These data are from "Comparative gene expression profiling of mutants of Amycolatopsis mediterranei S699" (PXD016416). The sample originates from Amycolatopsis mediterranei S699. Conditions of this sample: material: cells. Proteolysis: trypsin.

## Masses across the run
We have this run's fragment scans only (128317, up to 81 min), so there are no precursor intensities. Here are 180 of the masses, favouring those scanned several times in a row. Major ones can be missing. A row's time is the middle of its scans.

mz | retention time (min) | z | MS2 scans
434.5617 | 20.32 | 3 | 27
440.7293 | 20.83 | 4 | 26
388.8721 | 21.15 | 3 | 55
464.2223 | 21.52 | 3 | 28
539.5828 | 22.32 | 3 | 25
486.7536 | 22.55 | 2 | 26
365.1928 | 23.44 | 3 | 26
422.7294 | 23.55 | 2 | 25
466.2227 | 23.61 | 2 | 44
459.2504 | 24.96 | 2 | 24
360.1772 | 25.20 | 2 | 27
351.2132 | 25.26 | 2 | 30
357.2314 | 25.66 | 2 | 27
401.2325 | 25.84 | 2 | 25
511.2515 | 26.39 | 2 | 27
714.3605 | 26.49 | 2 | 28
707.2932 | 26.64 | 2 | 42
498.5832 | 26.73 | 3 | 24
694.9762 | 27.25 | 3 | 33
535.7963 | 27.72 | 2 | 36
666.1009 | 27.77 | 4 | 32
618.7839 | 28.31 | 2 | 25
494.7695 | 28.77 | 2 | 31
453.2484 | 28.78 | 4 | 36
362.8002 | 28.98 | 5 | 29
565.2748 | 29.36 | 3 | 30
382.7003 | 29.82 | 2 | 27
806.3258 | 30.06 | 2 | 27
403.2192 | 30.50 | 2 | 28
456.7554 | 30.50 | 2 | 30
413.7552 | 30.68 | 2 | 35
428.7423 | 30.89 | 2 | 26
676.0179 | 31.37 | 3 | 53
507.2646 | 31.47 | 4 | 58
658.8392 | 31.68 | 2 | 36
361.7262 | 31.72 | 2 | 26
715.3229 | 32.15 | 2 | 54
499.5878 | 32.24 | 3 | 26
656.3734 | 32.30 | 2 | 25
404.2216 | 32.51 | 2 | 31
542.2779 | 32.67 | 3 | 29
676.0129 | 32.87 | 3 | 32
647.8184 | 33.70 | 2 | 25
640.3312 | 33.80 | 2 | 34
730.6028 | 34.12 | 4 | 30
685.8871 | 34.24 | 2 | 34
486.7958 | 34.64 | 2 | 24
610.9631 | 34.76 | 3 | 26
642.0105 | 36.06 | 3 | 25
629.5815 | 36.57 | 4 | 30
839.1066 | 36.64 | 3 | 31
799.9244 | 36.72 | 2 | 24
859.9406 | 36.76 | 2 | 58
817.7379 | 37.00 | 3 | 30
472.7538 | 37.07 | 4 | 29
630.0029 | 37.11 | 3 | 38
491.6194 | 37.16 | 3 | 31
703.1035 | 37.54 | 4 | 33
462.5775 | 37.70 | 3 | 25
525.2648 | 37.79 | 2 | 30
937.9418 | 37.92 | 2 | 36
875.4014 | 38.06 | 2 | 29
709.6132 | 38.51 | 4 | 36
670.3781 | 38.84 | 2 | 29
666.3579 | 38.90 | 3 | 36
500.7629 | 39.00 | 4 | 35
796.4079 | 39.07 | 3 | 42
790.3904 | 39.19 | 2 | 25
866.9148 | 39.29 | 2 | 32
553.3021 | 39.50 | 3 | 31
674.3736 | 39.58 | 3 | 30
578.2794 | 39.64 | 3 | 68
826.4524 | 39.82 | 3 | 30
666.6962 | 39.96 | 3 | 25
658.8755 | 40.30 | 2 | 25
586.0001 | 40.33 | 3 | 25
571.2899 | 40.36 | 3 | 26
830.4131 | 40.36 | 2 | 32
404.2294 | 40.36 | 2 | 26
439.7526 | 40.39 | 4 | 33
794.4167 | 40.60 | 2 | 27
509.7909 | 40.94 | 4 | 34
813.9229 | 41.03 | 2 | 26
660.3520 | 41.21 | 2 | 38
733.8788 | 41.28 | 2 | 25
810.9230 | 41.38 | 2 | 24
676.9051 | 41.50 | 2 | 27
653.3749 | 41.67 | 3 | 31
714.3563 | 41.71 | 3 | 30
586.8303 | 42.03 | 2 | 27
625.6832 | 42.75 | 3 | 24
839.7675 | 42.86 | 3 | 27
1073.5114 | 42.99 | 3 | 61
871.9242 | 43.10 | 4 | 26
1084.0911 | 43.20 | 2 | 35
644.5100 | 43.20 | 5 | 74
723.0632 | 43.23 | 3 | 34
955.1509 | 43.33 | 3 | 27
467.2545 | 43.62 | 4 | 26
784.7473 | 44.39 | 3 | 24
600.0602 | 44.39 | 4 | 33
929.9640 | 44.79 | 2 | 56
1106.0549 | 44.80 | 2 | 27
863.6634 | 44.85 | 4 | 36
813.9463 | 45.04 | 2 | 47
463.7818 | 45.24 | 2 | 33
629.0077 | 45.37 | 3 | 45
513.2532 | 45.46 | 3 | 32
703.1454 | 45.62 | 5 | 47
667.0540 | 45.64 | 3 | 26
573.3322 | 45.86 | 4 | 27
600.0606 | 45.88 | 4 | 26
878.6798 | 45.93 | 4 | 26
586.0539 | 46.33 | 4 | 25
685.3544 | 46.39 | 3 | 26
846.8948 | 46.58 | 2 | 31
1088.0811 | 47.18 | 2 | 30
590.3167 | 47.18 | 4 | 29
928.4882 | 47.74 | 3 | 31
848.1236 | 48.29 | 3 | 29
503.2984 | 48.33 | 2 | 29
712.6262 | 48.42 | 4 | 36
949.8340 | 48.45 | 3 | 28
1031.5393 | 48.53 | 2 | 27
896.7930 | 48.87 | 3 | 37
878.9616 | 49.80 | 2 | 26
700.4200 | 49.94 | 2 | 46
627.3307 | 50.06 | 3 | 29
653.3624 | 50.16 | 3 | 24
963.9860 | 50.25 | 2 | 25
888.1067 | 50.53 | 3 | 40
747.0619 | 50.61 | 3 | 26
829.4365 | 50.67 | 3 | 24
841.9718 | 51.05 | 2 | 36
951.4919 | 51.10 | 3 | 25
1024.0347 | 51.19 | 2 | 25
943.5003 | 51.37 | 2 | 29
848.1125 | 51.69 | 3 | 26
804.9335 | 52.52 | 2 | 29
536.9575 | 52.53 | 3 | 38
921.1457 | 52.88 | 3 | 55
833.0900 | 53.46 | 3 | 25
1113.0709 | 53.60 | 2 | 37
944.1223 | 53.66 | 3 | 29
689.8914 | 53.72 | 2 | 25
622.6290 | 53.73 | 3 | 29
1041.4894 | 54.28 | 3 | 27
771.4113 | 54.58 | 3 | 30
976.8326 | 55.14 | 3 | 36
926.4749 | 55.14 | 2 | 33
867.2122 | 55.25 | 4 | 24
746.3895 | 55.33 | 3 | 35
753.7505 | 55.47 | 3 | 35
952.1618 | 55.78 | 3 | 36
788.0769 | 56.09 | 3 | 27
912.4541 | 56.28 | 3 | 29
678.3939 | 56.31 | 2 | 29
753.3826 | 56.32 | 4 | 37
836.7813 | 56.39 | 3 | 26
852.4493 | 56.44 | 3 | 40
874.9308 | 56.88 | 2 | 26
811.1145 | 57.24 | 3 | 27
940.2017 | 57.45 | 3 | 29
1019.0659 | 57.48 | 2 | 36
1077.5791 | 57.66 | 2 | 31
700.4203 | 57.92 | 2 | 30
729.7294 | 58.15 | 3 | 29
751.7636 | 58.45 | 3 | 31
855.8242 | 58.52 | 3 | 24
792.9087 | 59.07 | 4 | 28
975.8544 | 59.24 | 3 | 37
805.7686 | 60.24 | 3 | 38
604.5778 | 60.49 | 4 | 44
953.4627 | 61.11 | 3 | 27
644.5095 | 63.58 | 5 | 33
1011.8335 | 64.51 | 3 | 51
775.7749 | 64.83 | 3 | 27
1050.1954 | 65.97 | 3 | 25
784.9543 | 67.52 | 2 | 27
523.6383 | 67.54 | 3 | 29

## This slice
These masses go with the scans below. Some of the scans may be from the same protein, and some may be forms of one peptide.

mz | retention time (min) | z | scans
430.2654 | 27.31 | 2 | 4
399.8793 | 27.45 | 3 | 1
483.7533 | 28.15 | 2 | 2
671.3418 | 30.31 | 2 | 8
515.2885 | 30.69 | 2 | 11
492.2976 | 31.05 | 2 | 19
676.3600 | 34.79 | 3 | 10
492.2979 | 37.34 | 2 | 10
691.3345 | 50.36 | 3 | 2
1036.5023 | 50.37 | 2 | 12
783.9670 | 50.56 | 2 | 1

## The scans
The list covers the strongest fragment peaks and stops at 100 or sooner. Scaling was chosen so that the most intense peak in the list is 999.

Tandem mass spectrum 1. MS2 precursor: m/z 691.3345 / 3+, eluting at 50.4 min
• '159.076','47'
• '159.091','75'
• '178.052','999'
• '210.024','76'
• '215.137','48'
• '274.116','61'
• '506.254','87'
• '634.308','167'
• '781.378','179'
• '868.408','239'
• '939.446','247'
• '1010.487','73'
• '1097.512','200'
Peak assignments: 506.254 y4; 634.308 y5; 781.378 y6; 868.408 y7; 939.446 y8; 1010.487 y9; 1097.512 y10; 159.076 b2; 215.137 int(LT); 274.116 int(SW); 159.091 immonium W
Top hit: ASLTTDSWLSAASFQETTR (confidence 90%)
From: DNA-directed RNA polymerase subunit beta' (rpoC, A0A9R0U633)

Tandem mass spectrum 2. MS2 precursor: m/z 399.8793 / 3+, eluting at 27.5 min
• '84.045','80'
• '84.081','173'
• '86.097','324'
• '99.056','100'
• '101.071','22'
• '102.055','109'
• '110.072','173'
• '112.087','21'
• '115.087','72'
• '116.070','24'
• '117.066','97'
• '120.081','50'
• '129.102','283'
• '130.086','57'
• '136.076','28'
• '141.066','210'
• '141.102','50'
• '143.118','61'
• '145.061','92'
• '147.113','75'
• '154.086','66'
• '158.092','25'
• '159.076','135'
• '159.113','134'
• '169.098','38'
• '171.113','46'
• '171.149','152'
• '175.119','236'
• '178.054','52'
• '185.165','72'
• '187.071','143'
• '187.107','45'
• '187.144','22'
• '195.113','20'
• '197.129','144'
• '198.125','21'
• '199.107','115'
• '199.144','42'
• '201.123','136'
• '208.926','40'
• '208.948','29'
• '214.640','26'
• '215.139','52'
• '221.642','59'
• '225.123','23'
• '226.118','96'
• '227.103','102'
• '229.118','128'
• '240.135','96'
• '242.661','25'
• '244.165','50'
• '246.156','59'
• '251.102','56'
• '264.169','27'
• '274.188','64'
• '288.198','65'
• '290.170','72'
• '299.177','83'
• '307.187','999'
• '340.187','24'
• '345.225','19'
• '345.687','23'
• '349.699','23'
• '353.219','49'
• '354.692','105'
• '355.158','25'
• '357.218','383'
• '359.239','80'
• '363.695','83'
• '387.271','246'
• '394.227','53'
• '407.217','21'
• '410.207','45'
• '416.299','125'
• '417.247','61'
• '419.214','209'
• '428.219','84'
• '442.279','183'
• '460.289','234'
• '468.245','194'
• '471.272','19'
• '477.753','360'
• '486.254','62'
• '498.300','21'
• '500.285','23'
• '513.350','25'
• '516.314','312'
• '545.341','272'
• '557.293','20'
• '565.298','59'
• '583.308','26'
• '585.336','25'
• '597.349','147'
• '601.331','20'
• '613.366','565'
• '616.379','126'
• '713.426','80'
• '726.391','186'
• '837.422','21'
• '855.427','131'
Peak assignments: 175.119 y1; 246.156 y2; 359.239 y3; 460.289 y4; 597.349 y5; 299.177 y5++; 726.391 y6; 363.695 y6++; 855.427 y7; 428.219 y7++; 477.753 y8++; 145.061 b2; 158.092 y1-NH3; 442.279 y4-H2O; 221.642 y4-H2O++; 290.170 y5-H2O++; 354.692 y6-H2O++; 837.422 y7-H2O; 419.214 y7-H2O++; 226.118 b3-H2O; 117.066 a2; 84.045 immonium E-H2O; 86.097 immonium L/I; 102.055 immonium E; 110.072 immonium H; 112.087 immonium R-NH3
Top hit: GSVVEEHTLAR (confidence 99%)
From: Isocitrate lyase (RAM_08320, A0A9R0U701)
Looks chimeric with: EKLDPAELRK [z=3] - 147.113 y1; 416.299 y3; 486.254 b4; 545.341 y4; 583.308 b5; 616.379 y5; 713.426 y6

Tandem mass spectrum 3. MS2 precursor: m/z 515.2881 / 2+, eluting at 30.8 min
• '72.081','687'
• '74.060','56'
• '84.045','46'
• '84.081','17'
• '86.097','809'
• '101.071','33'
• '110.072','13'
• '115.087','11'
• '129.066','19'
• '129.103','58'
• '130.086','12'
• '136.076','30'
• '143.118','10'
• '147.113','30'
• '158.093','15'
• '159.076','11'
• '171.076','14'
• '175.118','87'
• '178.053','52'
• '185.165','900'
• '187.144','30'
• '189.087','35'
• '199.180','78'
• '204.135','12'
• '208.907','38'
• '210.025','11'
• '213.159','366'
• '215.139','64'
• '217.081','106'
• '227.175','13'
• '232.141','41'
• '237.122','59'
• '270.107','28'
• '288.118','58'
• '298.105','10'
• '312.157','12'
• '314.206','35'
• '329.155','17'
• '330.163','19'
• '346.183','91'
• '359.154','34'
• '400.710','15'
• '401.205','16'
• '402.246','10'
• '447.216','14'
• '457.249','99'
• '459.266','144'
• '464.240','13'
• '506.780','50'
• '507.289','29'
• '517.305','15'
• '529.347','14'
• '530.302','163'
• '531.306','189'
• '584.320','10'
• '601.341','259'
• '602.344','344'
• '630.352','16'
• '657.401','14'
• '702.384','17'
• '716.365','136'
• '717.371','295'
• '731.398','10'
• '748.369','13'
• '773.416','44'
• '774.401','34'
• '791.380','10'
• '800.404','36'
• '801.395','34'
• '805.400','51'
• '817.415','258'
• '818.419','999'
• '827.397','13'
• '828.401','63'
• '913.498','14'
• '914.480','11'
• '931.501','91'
Peak assignments: 175.118 y1; 232.141 y2; 346.183 y3; 459.266 y4; 530.302 y5; 601.341 y6; 716.365 y7; 817.415 y8; 213.159 b2; 314.206 b3; 158.093 y1-NH3; 329.155 y3-NH3; 185.165 a2; 187.144 int(LT-CO); 189.087 int(TD-CO); 215.139 int(LT); 217.081 int(TD); 270.107 int(TDA-H2O); 288.118 int(TDA); 312.157 int(LTD-H2O); 330.163 int(LTD); 359.154 int(TDAA); 401.205 int(LTDA); 72.081 immonium V; 74.060 immonium T; 86.097 immonium L/I
Top hit: VLTDAAINGR (confidence 99%)
From: DNA-directed RNA polymerase subunit beta' (rpoC, A0A9R0U633)

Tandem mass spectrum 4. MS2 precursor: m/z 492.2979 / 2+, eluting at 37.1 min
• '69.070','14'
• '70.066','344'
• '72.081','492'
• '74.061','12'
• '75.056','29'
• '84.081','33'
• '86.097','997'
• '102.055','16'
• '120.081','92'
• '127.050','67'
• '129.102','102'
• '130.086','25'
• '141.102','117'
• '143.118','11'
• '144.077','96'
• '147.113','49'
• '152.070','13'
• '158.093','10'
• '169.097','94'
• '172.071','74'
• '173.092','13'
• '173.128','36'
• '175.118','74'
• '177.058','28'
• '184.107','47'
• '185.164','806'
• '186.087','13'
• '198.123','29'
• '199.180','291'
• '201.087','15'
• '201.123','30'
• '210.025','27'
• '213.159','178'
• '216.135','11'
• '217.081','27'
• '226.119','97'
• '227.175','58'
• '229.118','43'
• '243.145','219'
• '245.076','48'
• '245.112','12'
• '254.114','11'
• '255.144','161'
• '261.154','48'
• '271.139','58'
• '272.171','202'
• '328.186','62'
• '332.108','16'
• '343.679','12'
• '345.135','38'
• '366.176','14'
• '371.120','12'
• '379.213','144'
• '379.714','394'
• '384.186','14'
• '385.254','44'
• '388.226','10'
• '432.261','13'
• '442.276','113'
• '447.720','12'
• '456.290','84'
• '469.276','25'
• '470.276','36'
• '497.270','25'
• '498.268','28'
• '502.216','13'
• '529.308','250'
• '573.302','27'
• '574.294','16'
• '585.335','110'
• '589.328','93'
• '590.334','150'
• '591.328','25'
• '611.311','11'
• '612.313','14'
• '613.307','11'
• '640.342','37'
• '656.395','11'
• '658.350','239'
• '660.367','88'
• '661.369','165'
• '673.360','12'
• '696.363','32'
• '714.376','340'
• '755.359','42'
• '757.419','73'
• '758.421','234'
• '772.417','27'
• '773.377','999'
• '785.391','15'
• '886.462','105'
Peak assignments: 147.113 y1; 261.154 y2; 589.328 y6; 660.367 y7; 757.419 y8; 379.213 y8++; 227.175 b2; 129.102 y1-H2O; 130.086 y1-NH3; 243.145 y2-H2O; 199.180 a2; 226.119 int(PAG); 384.186 int(PAGTG); 497.270 int(PAGTGI); 70.066 immonium P; 74.061 immonium T; 84.081 immonium K-NH3; 86.097 immonium L/I
Top hit: LIPAGTGINK (confidence 99%)
From: DNA-directed RNA polymerase subunit beta' (rpoC, A0A9R0U633)
Looks chimeric with: VIDESGIPR [z=2] - 175.118 y1; 213.159 b2; 272.171 y2; 328.186 b3; 385.254 y3; 442.276 y4; 529.308 y5; 658.350 y6; 773.377 y7; 886.462 y8

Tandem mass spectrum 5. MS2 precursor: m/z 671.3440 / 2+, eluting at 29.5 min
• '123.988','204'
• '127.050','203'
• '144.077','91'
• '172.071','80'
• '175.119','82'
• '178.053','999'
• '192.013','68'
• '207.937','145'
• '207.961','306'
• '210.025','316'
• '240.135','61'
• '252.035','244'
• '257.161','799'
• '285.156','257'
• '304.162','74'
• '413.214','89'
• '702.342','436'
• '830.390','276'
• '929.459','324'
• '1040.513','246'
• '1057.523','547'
Peak assignments: 175.119 y1; 702.342 y6; 830.390 y7; 929.459 y8; 1057.523 y9; 172.071 b1; 285.156 b2; 413.214 b3; 1040.513 y9-NH3; 144.077 a1; 257.161 a2
Top hit: [+57.0215]-NIQVQPTEEAR (confidence 80%); alternatively another sequence or form (confidence 20%)
From: DNA-directed RNA polymerase subunit beta' (rpoC, A0A9R0U633), if the peptide is right

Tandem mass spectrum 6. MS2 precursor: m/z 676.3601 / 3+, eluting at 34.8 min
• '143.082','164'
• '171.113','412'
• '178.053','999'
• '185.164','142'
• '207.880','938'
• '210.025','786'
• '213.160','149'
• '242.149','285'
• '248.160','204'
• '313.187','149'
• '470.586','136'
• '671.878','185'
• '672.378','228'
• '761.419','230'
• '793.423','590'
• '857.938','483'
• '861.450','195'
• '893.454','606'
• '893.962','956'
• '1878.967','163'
Peak assignments: 248.160 y2; 671.878 y13++; 793.423 y16++; 857.938 y17++; 893.454 y18++; 143.082 b2; 242.149 b3; 313.187 b4; 761.419 y16-CH4SO++; 672.378 y13++ iso1; 893.962 y18++ iso1
Top hit: AAVAEGGEPASGRPVLM[+15.9949]GITK (confidence 90%)
From: DNA-directed RNA polymerase subunit beta' (rpoC, A0A9R0U633)

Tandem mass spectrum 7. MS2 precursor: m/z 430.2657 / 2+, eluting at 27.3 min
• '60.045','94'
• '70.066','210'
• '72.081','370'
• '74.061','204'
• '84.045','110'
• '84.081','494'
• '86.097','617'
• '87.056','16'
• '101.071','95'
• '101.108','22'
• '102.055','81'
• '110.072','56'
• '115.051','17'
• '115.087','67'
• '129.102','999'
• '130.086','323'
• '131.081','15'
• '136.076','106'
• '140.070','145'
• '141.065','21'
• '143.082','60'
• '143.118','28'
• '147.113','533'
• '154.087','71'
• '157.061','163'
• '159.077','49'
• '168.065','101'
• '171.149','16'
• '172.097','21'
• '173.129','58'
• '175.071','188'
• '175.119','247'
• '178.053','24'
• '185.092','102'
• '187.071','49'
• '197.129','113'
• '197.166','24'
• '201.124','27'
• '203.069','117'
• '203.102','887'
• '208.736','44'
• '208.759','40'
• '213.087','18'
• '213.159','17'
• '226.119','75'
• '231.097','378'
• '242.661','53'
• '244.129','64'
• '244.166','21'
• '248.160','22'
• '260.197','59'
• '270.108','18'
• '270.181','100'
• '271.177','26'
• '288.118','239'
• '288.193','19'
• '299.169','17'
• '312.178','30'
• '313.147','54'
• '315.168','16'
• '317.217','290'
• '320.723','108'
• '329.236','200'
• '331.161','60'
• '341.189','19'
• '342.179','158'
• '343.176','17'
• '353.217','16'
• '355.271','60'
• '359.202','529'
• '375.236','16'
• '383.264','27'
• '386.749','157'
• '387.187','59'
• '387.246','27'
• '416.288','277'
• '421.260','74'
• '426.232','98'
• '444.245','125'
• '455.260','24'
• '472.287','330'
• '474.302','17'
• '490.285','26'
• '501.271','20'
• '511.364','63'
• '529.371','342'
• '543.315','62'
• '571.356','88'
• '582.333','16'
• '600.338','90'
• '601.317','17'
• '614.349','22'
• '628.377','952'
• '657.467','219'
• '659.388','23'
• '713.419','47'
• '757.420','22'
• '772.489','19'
Peak assignments: 147.113 y1; 260.197 y2; 317.217 y3; 416.288 y4; 529.371 y5; 657.467 y6; 329.236 y6++; 772.489 y7; 386.749 y7++; 203.069 b2; 331.161 b3; 444.245 b4; 543.315 b5; 600.338 b6; 713.419 b7; 129.102 y1-H2O; 130.086 y1-NH3; 320.723 y6-NH3++; 313.147 b3-H2O; 426.232 b4-H2O; 60.045 a1; 175.071 a2; 421.260 precursor-H2O++; 270.181 int(LVG); 383.264 int(LVGL); 72.081 immonium V; 84.081 immonium K-NH3; 86.097 immonium L/I; 101.108 immonium K
Top hit: SDKLVGLK (confidence 99%)
From: DNA-directed RNA polymerase subunit beta' (rpoC, A0A9R0U633)
Looks chimeric with: TEGVIPSR [z=2] - 175.119 y1; 231.097 b2; 288.118 b3; 359.202 y3; 387.187 b4; 472.287 y4; 571.356 y5; 628.377 y6; 757.420 y7

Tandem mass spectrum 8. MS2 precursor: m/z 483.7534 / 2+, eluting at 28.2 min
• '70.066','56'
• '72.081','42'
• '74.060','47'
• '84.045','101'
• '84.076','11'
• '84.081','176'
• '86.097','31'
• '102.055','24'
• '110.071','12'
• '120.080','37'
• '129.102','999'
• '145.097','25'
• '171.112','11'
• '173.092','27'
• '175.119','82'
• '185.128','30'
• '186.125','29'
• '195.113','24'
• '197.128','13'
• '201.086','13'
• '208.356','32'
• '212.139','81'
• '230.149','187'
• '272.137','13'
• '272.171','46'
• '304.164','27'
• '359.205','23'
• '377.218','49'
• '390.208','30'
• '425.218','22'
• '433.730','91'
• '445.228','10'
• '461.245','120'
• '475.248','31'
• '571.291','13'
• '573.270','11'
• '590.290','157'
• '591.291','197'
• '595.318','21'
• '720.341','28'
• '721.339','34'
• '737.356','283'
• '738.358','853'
Peak assignments: 175.119 y1; 390.208 y3; 461.245 y4; 590.290 y5; 737.356 y6; 230.149 b2; 377.218 b3; 272.137 y2-NH3; 212.139 b2-H2O; 359.205 b3-H2O; 74.060 a1; 84.045 immonium E-H2O; 84.081 immonium K-NH3; 102.055 immonium E; 120.080 immonium F
Top hit: TKFEATNR (confidence 99%)
From: DNA-directed RNA polymerase subunit beta' (rpoC, A0A9R0U633)

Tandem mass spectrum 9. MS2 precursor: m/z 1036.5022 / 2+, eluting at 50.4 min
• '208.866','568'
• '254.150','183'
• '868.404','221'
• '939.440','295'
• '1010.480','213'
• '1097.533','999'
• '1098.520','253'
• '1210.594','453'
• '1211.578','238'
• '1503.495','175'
The same neutral mass as scan 1, in a different charge state and at about the same time. Recurring here: scan 1's y7, y8, y9 and y10.
Peak assignments: 868.404 y7; 939.440 y8; 1010.480 y9; 1097.533 y10; 1210.594 y11; 254.150 b3-H2O
Top hit: ASLTTDSWLSAASFQETTR (confidence 90%)
From: DNA-directed RNA polymerase subunit beta' (rpoC, A0A9R0U633)

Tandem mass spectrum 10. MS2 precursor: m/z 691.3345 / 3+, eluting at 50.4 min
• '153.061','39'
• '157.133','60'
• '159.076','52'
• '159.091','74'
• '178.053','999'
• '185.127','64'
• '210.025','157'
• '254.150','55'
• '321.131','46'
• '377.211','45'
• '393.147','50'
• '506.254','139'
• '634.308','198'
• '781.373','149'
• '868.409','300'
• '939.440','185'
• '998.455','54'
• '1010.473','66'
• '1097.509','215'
Same precursor as scan 1 and at about the same time. Recurring here: scan 1's b2, y4, y5, y6, y7, y8, y9 and y10.
Peak assignments: 377.211 y3; 506.254 y4; 634.308 y5; 781.373 y6; 868.409 y7; 939.440 y8; 1010.473 y9; 1097.509 y10; 159.076 b2; 254.150 b3-H2O; 159.091 immonium W
Top hit: ASLTTDSWLSAASFQETTR (confidence 99%)
From: DNA-directed RNA polymerase subunit beta' (rpoC, A0A9R0U633)

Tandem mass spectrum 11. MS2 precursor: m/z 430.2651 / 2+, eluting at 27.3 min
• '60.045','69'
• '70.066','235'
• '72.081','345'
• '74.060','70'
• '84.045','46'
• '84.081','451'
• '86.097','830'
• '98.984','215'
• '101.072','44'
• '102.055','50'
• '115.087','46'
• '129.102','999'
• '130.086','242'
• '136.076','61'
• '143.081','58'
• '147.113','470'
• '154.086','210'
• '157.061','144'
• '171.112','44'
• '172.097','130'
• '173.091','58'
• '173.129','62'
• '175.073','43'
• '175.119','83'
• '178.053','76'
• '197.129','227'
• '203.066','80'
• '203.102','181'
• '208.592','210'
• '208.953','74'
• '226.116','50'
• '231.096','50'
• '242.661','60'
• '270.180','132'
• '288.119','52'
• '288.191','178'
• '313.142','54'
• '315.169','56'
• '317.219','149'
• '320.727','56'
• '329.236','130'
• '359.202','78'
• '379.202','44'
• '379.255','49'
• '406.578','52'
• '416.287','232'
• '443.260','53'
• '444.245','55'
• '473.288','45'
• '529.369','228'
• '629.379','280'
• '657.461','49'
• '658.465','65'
The same precursor as scan 7 and at about the same time. Recurring here: that scan's b2, b4, y1, y3, y4, y5, y6 and y6++.
Peak assignments: 147.113 y1; 317.219 y3; 416.287 y4; 529.369 y5; 657.461 y6; 329.236 y6++; 203.066 b2; 444.245 b4; 129.102 y1-H2O; 130.086 y1-NH3; 320.727 y6-NH3++; 60.045 a1; 175.073 a2; 270.180 int(LVG); 72.081 immonium V; 84.081 immonium K-NH3; 86.097 immonium L/I
Top hit: SDKLVGLK (confidence 99%)
From: DNA-directed RNA polymerase subunit beta' (rpoC, A0A9R0U633)

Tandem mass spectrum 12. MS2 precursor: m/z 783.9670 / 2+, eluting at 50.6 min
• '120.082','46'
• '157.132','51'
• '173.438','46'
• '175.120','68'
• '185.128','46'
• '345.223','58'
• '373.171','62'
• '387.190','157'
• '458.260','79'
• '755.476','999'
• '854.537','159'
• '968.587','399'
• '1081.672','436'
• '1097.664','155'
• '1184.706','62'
Peak assignments: 175.120 y1; 345.223 y3; 755.476 y7; 854.537 y8; 968.587 y9; 1081.672 y10; 185.128 b2; 387.190 b4; 157.132 a2; 373.171 int(ASDV)
Top hit: LASDVLNVPTLVVAR (confidence 99%)
From: Isocitrate lyase (RAM_08320, A0A9R0U701)

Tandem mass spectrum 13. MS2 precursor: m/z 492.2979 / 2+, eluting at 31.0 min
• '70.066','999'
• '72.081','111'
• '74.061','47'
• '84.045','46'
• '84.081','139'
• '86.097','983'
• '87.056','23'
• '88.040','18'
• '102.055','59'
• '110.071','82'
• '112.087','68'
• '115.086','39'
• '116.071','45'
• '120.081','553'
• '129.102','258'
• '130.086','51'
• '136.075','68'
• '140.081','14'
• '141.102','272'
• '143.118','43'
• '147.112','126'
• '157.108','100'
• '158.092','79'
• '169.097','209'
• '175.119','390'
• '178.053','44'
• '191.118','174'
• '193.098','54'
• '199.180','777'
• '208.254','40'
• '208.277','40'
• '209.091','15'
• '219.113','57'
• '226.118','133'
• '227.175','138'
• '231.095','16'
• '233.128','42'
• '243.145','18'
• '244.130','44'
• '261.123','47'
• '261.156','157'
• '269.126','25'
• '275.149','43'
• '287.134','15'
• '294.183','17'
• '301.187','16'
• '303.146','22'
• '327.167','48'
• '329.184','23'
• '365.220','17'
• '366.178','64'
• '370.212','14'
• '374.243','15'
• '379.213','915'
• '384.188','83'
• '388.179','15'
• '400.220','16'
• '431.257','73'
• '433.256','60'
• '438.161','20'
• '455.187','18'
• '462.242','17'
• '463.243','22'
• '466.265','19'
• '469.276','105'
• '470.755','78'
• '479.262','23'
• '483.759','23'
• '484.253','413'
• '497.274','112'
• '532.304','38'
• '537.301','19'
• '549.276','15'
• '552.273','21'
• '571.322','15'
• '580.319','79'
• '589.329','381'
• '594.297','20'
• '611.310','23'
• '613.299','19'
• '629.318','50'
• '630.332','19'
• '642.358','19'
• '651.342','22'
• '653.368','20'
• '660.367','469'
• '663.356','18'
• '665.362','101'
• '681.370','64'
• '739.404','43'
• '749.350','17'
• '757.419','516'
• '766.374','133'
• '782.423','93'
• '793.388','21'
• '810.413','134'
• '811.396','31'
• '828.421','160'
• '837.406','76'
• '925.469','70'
Same precursor as scan 4, but 6 min earlier. Recurring here: that scan's b2, y1, y2, y6, y7, y8 and y8++.
Peak assignments: 147.112 y1; 261.156 y2; 374.243 y3; 431.257 y4; 532.304 y5; 589.329 y6; 660.367 y7; 757.419 y8; 379.213 y8++; 227.175 b2; 129.102 y1-H2O; 130.086 y1-NH3; 243.145 y2-H2O; 244.130 y2-NH3; 571.322 y6-H2O; 642.358 y7-H2O; 739.404 y8-H2O; 199.180 a2; 141.102 int(PA-CO); 169.097 int(PA); 226.118 int(PAG); 287.134 int(AGTG); 327.167 int(PAGT); 329.184 int(GTGI); 384.188 int(PAGTG); 497.274 int(PAGTGI); 70.066 immonium P; 74.061 immonium T; 84.081 immonium K-NH3; 86.097 immonium L/I; 87.056 immonium N
Top hit: LIPAGTGINK (confidence 99%)
From: DNA-directed RNA polymerase subunit beta' (rpoC, A0A9R0U633)
Looks chimeric with: RYIFTER [z=2] - 175.119 y1; 433.256 b3; 552.273 y4; 580.319 b4; 665.362 y5; 681.370 b5; 810.413 b6; 828.421 y6

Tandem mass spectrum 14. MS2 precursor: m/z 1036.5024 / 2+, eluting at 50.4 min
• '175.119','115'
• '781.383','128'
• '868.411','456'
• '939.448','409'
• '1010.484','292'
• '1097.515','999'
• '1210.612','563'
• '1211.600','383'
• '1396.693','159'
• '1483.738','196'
The same precursor as scan 9 and at about the same time. Shared peaks include that scan's y7, y8, y9, y10 and y11.
Peak assignments: 175.119 y1; 781.383 y6; 868.411 y7; 939.448 y8; 1010.484 y9; 1097.515 y10; 1210.612 y11; 1396.693 y12; 1483.738 y13
Top hit: ASLTTDSWLSAASFQETTR (confidence 99%)
From: DNA-directed RNA polymerase subunit beta' (rpoC, A0A9R0U633)

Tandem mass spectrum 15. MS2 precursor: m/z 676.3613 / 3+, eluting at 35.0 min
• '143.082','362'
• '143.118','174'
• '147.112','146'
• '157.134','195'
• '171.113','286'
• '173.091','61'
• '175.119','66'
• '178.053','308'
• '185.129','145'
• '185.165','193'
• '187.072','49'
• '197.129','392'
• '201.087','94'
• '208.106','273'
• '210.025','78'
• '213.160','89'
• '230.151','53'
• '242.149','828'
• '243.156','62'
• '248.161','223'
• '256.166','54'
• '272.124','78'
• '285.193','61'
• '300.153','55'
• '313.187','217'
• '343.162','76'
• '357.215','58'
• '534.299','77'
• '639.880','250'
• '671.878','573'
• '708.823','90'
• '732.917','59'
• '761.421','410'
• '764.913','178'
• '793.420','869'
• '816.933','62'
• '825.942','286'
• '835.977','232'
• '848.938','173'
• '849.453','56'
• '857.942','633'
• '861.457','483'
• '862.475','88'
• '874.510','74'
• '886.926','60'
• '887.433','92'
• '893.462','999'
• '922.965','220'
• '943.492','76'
The same precursor as scan 6 and at about the same time. The peaks in common include scan 6's b2, b3, b4, y2, y13++, y16++, y17++ and y18++.
Peak assignments: 147.112 y1; 248.161 y2; 874.510 y8; 671.878 y13++; 764.913 y15++; 793.420 y16++; 857.942 y17++; 893.462 y18++; 143.082 b2; 242.149 b3; 313.187 b4; 230.151 y2-H2O; 639.880 y13-CH4SO++; 732.917 y15-CH4SO++; 761.421 y16-CH4SO++; 825.942 y17-CH4SO++; 848.938 y17-H2O++; 861.457 y18-CH4SO++; 285.193 a4; 143.118 int(AV-CO); 171.113 int(AV); 173.091 int(AE-CO); 185.165 int(VL-CO); 187.072 int(EG); 197.129 int(PV); 201.087 int(AE); 213.160 int(VL); 300.153 int(VAE)
Top hit: AAVAEGGEPASGRPVLM[+15.9949]GITK (confidence 90%)
From: DNA-directed RNA polymerase subunit beta' (rpoC, A0A9R0U633)

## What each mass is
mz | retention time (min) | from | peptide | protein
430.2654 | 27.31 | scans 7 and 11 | SDKLVGLK | rpoC
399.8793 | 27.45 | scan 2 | GSVVEEHTLAR | Isocitrate lyase (A0A9R0U701)
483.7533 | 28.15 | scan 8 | TKFEATNR | rpoC
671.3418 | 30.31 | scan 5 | [+57.0215]-NIQVQPTEEAR (uncertain) | rpoC, if the peptide is right
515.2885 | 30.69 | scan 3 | VLTDAAINGR | rpoC
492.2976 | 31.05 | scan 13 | LIPAGTGINK | rpoC
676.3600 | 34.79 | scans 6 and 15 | AAVAEGGEPASGRPVLM[+15.9949]GITK | rpoC
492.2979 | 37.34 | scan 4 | LIPAGTGINK | rpoC
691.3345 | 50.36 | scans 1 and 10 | ASLTTDSWLSAASFQETTR | rpoC
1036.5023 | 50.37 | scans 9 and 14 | ASLTTDSWLSAASFQETTR | rpoC
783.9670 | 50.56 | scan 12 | LASDVLNVPTLVVAR | Isocitrate lyase (A0A9R0U701)

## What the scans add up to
- Scans 1, 3, 4, 6, 7, 8, 9, 10, 11, 13, 14 and 15: 6 peptides of DNA-directed RNA polymerase subunit beta' (rpoC, A0A9R0U633). These scans cover residues 1169-1234 and 1242-1251 of its 1303 residues. Scan 5 may belong here too.
- Scans 2 and 12: 2 peptides of Isocitrate lyase (RAM_08320, A0A9R0U701). These scans cover residues 39-49 and 212-226 of its 426 residues.